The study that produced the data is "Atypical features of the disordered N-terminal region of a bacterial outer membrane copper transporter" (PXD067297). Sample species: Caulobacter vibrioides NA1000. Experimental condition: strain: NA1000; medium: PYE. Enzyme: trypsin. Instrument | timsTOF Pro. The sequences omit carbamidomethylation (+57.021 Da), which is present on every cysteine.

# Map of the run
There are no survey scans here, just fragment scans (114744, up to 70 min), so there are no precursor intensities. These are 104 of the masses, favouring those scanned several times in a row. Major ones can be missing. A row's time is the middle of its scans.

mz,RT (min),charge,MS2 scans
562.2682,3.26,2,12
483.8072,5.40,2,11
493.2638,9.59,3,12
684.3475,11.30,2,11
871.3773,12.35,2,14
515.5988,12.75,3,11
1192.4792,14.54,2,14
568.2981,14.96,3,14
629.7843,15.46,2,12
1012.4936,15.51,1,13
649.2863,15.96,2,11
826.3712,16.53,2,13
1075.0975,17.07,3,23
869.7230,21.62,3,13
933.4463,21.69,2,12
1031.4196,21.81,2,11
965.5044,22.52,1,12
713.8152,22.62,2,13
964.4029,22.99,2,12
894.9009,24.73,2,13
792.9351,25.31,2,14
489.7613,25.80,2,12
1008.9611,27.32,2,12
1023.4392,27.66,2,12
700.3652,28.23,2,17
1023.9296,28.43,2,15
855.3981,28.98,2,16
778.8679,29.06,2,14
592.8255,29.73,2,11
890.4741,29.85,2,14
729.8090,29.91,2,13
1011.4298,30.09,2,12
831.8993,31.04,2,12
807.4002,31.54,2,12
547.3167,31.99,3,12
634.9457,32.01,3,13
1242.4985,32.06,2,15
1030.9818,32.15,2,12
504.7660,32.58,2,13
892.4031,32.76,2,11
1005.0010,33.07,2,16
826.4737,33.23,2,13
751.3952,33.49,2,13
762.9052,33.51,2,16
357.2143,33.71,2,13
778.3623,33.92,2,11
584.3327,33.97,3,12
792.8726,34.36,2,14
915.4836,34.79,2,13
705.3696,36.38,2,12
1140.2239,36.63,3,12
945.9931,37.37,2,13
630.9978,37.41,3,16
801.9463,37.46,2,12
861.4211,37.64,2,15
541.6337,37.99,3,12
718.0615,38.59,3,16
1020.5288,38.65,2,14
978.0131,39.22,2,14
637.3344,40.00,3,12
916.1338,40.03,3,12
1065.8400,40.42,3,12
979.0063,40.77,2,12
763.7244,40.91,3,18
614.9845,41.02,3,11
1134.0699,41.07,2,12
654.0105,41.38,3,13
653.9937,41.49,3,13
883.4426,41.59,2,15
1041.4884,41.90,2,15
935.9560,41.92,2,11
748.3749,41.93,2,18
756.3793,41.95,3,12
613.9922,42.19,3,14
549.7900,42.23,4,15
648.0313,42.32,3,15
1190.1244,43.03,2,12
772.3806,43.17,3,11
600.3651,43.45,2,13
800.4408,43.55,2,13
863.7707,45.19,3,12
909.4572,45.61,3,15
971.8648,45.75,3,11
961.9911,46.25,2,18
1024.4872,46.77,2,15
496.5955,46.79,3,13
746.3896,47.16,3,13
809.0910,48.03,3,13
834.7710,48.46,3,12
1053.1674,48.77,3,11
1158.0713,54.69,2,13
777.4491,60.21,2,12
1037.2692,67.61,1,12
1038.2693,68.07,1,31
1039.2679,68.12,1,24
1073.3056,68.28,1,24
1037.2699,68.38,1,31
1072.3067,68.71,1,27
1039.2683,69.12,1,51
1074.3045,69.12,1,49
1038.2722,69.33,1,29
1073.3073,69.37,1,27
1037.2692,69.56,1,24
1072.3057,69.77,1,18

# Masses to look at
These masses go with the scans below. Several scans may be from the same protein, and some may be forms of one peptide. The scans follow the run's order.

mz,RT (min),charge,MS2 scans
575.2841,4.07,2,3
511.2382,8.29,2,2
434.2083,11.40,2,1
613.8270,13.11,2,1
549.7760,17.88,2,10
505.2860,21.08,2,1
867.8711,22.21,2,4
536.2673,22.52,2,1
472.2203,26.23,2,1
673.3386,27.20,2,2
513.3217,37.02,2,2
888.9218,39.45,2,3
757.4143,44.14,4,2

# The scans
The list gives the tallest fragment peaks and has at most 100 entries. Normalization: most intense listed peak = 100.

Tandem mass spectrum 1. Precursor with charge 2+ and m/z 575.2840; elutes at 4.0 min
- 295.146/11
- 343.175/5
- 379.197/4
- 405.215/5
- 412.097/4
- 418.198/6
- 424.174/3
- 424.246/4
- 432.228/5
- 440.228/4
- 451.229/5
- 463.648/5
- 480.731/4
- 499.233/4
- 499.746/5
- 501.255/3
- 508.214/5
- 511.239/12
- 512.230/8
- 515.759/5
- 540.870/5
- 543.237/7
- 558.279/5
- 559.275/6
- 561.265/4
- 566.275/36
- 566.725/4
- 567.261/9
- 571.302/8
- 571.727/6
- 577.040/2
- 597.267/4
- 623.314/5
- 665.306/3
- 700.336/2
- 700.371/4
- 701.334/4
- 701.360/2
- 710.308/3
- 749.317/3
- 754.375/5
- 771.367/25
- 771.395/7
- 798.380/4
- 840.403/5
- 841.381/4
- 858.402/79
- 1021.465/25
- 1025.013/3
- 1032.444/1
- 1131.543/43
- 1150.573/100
Peaks accounted for:
295.146 → y2-NH3
379.197 → b3
432.228 → b4-H2O
511.239 → y9(2+)
561.265 → b5-H2O
566.275 → p-H2O(2+)
571.302 → y5
700.336 → y6
771.367 → y7
840.403 → y8-H2O
841.381 → y8-NH3
858.402 → y8
1021.465 → y9
Best candidate: KYSAEASTHR
Confidence: 99%
Source protein: Uncharacterized protein (CCNA_00318, A0A0H3C499)

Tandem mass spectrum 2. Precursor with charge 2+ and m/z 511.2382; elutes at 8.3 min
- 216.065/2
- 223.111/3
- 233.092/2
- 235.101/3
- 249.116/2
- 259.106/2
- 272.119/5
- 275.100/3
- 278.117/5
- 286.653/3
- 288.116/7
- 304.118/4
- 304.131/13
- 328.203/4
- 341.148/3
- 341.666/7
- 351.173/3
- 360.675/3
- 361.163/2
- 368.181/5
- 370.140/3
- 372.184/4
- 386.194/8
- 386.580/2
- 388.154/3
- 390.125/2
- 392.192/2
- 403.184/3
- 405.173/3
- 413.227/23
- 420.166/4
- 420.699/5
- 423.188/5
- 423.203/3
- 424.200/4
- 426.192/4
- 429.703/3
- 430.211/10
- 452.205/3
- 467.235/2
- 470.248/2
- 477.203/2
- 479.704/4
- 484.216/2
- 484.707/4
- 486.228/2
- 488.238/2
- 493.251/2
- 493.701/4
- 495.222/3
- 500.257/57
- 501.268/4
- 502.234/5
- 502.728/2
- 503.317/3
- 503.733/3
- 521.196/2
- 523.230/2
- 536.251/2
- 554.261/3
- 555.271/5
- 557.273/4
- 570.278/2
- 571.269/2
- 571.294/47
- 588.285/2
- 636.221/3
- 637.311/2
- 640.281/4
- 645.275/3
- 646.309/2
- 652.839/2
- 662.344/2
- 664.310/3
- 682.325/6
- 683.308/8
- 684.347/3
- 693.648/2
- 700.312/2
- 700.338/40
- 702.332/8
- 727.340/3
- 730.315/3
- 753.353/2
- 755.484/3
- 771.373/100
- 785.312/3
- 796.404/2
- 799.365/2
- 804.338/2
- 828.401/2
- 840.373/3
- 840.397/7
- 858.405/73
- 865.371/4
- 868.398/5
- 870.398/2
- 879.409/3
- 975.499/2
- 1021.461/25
Compared with scan 1, the neutral mass is about 128.09 Da lighter. The peaks in common include that scan's y5, y6, y7 and y8.
Peaks accounted for:
223.111 → a2
233.092 → b2-H2O
288.116 → int. SAE
304.131 → b3-H2O
341.666 → y6-H2O(2+)
386.194 → y7(2+)
413.227 → y3
420.699 → y8-H2O(2+)
429.703 → y8(2+)
500.257 → y4
502.234 → p-H2O(2+)
502.728 → p-NH3(2+)
554.261 → y5-NH3
571.294 → y5
682.325 → y6-H2O
683.308 → y6-NH3
700.338 → y6
771.373 → y7
840.397 → y8-H2O
858.405 → y8
Best candidate: YSAEASTHR
Confidence: 99%
Source protein: Uncharacterized protein (CCNA_00318, A0A0H3C499)

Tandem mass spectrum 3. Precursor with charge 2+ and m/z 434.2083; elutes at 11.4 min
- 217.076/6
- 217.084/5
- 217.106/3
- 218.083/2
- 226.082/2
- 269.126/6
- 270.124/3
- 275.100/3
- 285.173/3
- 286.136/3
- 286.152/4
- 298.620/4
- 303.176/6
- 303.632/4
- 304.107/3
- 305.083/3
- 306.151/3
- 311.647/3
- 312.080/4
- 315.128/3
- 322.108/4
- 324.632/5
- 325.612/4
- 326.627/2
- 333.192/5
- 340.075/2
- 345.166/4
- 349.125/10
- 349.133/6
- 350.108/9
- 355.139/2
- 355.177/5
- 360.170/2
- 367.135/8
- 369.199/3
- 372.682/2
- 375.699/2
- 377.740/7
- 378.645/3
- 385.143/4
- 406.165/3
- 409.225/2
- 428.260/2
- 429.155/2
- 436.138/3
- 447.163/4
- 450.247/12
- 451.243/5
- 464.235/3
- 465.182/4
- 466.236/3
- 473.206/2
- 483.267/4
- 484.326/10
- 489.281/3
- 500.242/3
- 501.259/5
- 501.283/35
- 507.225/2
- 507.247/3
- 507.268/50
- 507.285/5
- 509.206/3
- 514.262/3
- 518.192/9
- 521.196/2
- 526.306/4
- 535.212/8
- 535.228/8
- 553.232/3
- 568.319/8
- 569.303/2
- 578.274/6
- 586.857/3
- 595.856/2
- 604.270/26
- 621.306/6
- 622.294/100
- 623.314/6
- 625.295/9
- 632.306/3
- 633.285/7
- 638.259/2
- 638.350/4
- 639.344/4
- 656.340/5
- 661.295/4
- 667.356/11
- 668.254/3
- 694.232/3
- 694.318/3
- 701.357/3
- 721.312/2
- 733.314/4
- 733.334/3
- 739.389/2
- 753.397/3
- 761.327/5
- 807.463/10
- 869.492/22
Peaks accounted for:
333.192 → y2
349.125 → b3-H2O
350.108 → b3-NH3
367.135 → b3
447.163 → b4-NH3
501.283 → y4
518.192 → b5-NH3
535.228 → b5
621.306 → y5-NH3
638.350 → y5
721.312 → b6
Best candidate: DNHPAWK
Confidence: 80%
Alternative assignments: anything else (confidence 20%)
Source protein: Uncharacterized protein (CCNA_00318, A0A0H3C499), if the peptide is right

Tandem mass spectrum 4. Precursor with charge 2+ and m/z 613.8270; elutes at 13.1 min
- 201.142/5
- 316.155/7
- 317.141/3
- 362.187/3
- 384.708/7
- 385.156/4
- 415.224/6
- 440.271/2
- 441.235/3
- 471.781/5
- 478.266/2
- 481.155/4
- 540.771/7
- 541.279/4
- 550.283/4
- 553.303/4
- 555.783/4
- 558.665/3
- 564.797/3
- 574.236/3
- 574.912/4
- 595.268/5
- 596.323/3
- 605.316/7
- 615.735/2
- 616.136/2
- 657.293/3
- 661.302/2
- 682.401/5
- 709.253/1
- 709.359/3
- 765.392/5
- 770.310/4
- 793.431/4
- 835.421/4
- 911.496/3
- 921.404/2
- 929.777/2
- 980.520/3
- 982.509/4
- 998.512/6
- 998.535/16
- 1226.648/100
Peaks accounted for:
316.155 → b3
440.271 → y3
540.771 → b9(2+)
605.316 → p-NH3(2+)
682.401 → y5
793.431 → y6-NH3
911.496 → y7
980.520 → y8-H2O
998.535 → y8
1226.648 → p
Best candidate: DLSTQELHRK
Confidence: 99%
Source protein: Uncharacterized protein (CCNA_00318, A0A0H3C499)

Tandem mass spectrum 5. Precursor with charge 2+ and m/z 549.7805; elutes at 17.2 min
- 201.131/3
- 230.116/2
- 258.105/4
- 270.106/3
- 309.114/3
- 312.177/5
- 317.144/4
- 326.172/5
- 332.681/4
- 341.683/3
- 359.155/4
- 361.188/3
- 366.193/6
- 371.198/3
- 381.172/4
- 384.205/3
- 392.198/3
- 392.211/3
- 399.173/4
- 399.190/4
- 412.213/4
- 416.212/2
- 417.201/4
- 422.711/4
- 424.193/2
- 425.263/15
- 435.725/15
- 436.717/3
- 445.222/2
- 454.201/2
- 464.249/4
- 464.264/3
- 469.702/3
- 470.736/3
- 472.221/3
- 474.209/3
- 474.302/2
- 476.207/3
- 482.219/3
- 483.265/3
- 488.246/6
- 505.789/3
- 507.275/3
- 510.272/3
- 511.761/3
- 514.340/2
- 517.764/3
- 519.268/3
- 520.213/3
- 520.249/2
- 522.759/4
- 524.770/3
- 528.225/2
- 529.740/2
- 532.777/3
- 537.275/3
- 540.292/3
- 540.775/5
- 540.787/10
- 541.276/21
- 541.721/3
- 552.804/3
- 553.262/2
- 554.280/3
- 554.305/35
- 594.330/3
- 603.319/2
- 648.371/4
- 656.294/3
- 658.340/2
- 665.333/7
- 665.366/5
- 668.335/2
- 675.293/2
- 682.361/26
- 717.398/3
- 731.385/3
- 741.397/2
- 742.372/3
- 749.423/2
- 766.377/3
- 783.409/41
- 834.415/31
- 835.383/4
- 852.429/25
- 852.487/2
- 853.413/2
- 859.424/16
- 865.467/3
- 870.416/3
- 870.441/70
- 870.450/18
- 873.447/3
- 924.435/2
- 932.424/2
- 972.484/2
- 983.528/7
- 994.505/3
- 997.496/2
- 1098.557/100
Against scan 4, the neutral mass is about 128.09 Da lighter. Moved by the same mass: that scan's y3 to 312.177 (y2 here), y5 to 554.305 (y4 here), y7 to 783.409 (y6 here), y8 to 870.441 (y7 here).
Peaks accounted for:
312.177 → y2
317.144 → int. STQ
332.681 → y5-H2O(2+)
341.683 → y5(2+)
359.155 → int. TQE
392.211 → y6(2+)
399.190 → b4-H2O
417.201 → b4
425.263 → y3
435.725 → y7(2+)
483.265 → y8-H2O(2+)
528.225 → b5-NH3
537.275 → y4-NH3
540.775 → p-H2O(2+)
541.276 → p-NH3(2+)
554.305 → y4
656.294 → b6-H2O
665.333 → y5-NH3
682.361 → y5
766.377 → y6-NH3
783.409 → y6
852.429 → y7-H2O
853.413 → y7-NH3
870.441 → y7
924.435 → b8
983.528 → y8
1098.557 → p
Best candidate: DLSTQELHR
Confidence: 99%
Source protein: Uncharacterized protein (CCNA_00318, A0A0H3C499)

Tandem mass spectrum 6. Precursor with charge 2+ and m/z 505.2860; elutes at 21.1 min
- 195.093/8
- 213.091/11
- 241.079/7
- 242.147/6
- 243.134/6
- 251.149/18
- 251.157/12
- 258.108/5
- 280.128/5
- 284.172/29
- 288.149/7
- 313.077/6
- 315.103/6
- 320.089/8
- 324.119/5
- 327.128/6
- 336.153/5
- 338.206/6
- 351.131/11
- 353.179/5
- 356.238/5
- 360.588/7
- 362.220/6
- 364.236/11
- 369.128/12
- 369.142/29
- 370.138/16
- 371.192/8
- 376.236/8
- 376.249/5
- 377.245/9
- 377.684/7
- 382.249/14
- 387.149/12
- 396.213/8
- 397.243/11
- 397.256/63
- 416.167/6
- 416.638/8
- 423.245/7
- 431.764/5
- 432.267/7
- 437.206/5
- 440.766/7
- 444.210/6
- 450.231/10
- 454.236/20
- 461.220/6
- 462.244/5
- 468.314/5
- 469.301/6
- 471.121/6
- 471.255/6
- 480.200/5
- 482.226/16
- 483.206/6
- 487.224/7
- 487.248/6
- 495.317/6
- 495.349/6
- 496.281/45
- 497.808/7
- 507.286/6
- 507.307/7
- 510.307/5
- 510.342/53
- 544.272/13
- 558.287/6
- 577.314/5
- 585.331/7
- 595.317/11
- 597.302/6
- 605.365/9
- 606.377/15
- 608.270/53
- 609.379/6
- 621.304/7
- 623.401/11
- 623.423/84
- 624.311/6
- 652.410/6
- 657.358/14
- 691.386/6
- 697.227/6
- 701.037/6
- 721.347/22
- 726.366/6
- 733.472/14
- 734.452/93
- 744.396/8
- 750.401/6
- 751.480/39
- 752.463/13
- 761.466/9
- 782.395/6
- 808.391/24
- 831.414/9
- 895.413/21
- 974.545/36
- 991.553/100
Peaks accounted for:
241.079 → b2-H2O
284.172 → y2
364.236 → int. LLH
369.142 → b3-H2O
371.192 → int. EQL
376.249 → y6(2+)
387.149 → b3
397.256 → y3
431.764 → y7-H2O(2+)
440.766 → y7(2+)
482.226 → b4-H2O
483.206 → b4-NH3
496.281 → p-H2O(2+)
510.342 → y4
595.317 → b5-H2O
623.423 → y5
734.452 → y6-NH3
751.480 → y6
Best candidate: EEQLLLHK
Confidence: 99%
Source protein: Uncharacterized protein (CCNA_00318, A0A0H3C499)

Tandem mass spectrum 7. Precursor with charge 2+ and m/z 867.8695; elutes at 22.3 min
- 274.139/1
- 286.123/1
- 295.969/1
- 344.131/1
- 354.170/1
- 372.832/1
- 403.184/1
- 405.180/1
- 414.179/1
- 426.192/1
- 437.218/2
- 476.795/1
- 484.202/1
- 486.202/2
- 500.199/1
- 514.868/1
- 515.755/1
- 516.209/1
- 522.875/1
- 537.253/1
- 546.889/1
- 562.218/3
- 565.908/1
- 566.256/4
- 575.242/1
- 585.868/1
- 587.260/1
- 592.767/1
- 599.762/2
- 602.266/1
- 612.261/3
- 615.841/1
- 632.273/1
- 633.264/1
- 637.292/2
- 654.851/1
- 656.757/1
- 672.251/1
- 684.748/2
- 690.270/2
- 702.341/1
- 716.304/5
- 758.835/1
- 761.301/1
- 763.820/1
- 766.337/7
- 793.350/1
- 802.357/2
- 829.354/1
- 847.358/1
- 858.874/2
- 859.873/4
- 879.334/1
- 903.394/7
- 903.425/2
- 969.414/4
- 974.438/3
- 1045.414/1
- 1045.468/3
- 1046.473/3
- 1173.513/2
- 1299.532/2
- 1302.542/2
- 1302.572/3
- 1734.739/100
Peaks accounted for:
286.123 → b3-H2O
437.218 → y3
562.218 → b5
566.256 → y4
587.260 → y10(2+)
637.292 → y5
690.270 → b6
716.304 → y12(2+)
761.301 → b7
766.337 → y6
793.350 → y14-H2O(2+)
802.357 → y14(2+)
858.874 → p-H2O(2+)
903.394 → y7
969.414 → b9
974.438 → y8
1045.468 → y9
1046.473 → y9 M+1
1173.513 → y10
1302.572 → y11
1734.739 → p
Best candidate: MTAEEQAAHEAEFDR
Confidence: 99%
Source protein: Uncharacterized protein (CCNA_00318, A0A0H3C499)

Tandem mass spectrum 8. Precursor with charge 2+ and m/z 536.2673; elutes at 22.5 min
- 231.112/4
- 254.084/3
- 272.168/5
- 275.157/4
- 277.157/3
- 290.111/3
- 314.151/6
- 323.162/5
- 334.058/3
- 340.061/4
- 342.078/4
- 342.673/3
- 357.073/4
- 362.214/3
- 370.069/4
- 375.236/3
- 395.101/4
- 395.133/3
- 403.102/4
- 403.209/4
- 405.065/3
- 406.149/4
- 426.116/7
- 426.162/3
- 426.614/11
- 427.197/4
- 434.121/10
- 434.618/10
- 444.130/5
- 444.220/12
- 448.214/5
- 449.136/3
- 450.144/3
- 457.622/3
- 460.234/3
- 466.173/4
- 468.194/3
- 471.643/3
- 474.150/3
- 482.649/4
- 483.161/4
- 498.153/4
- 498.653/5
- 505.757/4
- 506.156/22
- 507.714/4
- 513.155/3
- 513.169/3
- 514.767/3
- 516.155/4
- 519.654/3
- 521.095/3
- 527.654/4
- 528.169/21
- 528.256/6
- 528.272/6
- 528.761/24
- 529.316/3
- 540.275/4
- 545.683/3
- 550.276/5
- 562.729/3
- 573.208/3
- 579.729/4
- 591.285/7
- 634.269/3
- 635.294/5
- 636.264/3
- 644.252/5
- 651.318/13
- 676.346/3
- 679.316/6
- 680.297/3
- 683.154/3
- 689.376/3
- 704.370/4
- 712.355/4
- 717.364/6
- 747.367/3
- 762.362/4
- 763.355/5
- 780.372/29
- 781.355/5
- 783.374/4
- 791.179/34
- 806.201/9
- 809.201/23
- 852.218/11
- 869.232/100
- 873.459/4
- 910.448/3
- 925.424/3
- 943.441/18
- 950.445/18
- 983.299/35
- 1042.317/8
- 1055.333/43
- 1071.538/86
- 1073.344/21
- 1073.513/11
Peaks accounted for:
272.168 → y2
403.209 → y3
550.276 → y4
651.318 → b5-H2O
679.316 → y5
762.362 → y6-H2O
763.355 → y6-NH3
780.372 → y6
925.424 → y7-H2O
943.441 → y7
Best candidate: KYTEFMPR
Confidence: 90%
Source protein: Uncharacterized protein (CCNA_00318, A0A0H3C499)

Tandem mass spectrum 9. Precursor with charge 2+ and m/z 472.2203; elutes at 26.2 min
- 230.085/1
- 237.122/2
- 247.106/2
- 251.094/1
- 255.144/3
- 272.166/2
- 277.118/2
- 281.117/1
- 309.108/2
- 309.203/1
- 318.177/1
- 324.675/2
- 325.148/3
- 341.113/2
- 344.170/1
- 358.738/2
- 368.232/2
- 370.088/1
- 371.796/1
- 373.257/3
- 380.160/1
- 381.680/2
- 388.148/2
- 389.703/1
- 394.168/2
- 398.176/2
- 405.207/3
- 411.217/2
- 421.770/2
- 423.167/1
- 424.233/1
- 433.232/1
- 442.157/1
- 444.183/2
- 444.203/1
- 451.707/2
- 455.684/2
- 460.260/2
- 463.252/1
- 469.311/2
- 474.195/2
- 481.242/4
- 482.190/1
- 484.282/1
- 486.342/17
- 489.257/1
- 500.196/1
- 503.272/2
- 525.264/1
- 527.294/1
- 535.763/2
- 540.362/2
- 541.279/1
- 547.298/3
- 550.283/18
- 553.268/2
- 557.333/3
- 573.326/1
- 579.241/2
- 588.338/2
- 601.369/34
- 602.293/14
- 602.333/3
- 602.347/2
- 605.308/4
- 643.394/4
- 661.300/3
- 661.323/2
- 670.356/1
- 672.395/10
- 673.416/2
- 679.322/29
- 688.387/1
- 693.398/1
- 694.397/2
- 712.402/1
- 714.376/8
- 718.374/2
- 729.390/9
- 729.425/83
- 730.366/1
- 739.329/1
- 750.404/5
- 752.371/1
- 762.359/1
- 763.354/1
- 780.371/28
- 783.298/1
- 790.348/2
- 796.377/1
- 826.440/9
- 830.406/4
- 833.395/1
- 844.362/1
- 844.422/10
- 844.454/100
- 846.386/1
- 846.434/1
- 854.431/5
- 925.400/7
Against scan 8, this peptide measures about 128.09 Da lighter. Recurring here: scan 8's y4, y5 and y6.
Peaks accounted for:
237.122 → a2
247.106 → b2-H2O
255.144 → y2-NH3
381.680 → y6-H2O(2+)
394.168 → b3
550.283 → y4
661.323 → y5-H2O
679.322 → y5
762.359 → y6-H2O
763.354 → y6-NH3
780.371 → y6
Best candidate: YTEFMPR
Confidence: 90%
Source protein: Uncharacterized protein (CCNA_00318, A0A0H3C499)
Likely co-fragmented peptide: VDGADLVVR (2+), giving y3 373.257, y4 486.342, y5 601.369, y7 729.425, y8 844.454

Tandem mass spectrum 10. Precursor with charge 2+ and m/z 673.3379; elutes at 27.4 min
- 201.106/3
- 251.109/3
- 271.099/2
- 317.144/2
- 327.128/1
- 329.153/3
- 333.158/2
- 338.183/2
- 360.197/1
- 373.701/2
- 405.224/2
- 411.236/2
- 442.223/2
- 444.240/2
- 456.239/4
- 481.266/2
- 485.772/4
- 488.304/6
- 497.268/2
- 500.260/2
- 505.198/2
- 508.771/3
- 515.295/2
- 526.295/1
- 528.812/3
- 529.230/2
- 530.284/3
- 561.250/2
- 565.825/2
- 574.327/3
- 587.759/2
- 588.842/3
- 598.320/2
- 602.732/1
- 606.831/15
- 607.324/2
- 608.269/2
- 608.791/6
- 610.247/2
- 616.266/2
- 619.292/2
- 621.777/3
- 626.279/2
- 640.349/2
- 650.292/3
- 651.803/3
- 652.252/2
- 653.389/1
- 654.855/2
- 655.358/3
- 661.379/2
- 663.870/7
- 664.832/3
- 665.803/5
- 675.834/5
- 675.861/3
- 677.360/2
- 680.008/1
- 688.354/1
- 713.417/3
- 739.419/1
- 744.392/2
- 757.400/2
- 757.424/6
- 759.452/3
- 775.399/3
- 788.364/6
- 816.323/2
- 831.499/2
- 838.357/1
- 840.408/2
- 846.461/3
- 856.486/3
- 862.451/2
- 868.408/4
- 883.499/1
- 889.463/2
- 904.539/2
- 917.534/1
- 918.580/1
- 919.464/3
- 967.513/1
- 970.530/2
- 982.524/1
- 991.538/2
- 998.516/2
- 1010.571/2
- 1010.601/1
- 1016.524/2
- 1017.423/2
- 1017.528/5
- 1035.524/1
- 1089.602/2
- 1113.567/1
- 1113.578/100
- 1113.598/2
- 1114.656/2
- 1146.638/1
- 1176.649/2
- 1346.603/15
Peaks accounted for:
317.144 → int. GSTA
488.304 → y4
500.260 → y10-NH3(2+)
508.771 → y10(2+)
664.832 → p-NH3(2+)
757.400 → y7-H2O
862.451 → y8
919.464 → y9
998.516 → y10-H2O
1016.524 → y10
1113.578 → y11
Best candidate: TMPPGSTADELVK
Confidence: 90%
Source protein: Uncharacterized protein (CCNA_00318, A0A0H3C499)

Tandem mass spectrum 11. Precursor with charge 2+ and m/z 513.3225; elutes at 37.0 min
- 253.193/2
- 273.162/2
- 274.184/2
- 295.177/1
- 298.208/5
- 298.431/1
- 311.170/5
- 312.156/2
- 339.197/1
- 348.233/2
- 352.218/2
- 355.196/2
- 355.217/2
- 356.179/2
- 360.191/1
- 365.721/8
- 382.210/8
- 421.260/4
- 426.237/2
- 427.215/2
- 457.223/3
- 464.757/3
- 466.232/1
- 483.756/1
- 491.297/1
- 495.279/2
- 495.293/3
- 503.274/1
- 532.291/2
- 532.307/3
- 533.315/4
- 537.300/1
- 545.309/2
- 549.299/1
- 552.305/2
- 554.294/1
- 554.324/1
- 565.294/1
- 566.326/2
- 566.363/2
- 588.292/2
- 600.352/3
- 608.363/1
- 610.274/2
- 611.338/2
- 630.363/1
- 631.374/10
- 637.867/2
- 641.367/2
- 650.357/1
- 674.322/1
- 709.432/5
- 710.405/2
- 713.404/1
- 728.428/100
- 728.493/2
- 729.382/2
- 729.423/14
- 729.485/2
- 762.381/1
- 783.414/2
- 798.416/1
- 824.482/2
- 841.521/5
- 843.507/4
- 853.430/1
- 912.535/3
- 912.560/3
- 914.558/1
Peaks accounted for:
298.208 → b3
311.170 → int. PVN
382.210 → int. PVNA
421.260 → y8(2+)
495.293 → int. PVNAL
532.307 → y5
631.374 → y6
728.428 → y7
824.482 → y8-NH3
841.521 → y8
912.560 → y9
Best candidate: LAIPVNALSK
Confidence: 99%
Source protein: Uncharacterized protein (CCNA_00318, A0A0H3C499)

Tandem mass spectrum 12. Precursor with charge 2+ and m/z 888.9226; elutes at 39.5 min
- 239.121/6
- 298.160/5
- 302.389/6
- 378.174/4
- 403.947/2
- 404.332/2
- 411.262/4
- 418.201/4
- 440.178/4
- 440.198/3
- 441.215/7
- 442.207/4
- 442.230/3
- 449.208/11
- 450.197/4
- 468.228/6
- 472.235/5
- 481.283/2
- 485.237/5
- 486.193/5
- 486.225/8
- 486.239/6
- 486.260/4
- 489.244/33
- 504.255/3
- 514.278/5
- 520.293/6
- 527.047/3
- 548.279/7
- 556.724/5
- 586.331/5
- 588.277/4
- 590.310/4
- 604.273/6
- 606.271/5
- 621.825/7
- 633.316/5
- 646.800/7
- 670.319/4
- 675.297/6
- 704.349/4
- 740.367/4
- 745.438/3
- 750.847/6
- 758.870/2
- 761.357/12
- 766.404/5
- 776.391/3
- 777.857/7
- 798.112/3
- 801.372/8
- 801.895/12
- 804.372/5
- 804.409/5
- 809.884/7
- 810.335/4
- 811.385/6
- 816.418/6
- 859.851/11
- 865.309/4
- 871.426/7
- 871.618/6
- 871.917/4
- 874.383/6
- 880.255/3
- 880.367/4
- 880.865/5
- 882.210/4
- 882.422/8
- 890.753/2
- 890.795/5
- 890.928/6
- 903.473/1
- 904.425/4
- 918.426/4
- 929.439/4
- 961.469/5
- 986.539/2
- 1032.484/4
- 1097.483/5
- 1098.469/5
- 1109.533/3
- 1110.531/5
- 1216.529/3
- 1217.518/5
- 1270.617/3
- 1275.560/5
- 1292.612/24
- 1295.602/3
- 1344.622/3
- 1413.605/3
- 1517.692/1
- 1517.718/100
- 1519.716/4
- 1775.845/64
Peaks accounted for:
472.235 → y9-H2O(2+)
485.237 → b6
489.244 → y5
646.800 → y12(2+)
750.847 → y15-NH3(2+)
776.391 → y7
801.372 → y16-NH3(2+)
809.884 → y16(2+)
904.425 → y8
961.469 → y9
1275.560 → y12-NH3
1292.612 → y12
1517.718 → y15
Best candidate: ASTPGAPSFGQWTPMGGK
Confidence: 90%
Source protein: Uncharacterized protein (CCNA_00318, A0A0H3C499)

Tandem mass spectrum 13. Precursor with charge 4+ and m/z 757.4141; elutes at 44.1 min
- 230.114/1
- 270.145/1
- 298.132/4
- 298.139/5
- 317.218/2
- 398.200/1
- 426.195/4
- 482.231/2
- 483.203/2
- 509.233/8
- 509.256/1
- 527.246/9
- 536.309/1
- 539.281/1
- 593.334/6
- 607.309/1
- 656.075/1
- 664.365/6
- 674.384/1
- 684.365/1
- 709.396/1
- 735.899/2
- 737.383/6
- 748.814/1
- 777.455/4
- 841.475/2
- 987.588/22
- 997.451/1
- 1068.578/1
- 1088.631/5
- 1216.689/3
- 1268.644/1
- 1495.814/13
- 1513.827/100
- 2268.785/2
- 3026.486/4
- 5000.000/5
Peaks accounted for: -
Best candidate: unidentified

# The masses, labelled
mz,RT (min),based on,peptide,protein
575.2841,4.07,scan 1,KYSAEASTHR,Uncharacterized protein (A0A0H3C499)
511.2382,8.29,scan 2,YSAEASTHR,Uncharacterized protein (A0A0H3C499)
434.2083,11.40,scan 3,DNHPAWK (uncertain),"Uncharacterized protein (A0A0H3C499), if the peptide is right"
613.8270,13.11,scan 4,DLSTQELHRK,Uncharacterized protein (A0A0H3C499)
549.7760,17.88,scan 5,DLSTQELHR,Uncharacterized protein (A0A0H3C499)
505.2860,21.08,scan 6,EEQLLLHK,Uncharacterized protein (A0A0H3C499)
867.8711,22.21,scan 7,MTAEEQAAHEAEFDR,Uncharacterized protein (A0A0H3C499)
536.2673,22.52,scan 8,KYTEFMPR,Uncharacterized protein (A0A0H3C499)
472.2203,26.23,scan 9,YTEFMPR,Uncharacterized protein (A0A0H3C499)
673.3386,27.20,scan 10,TMPPGSTADELVK,Uncharacterized protein (A0A0H3C499)
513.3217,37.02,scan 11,LAIPVNALSK,Uncharacterized protein (A0A0H3C499)
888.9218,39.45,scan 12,ASTPGAPSFGQWTPMGGK,Uncharacterized protein (A0A0H3C499)
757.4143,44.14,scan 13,not assigned,-

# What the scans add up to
- Scans 1, 2, 4, 5, 6, 7, 8, 9, 10, 11 and 12: 11 peptides of Uncharacterized protein (CCNA_00318, A0A0H3C499). These scans cover residues 17-35, 87-101, 109-116, 123-140, 151-173 and 264-271 of its 319 residues. Scan 3 may belong here too.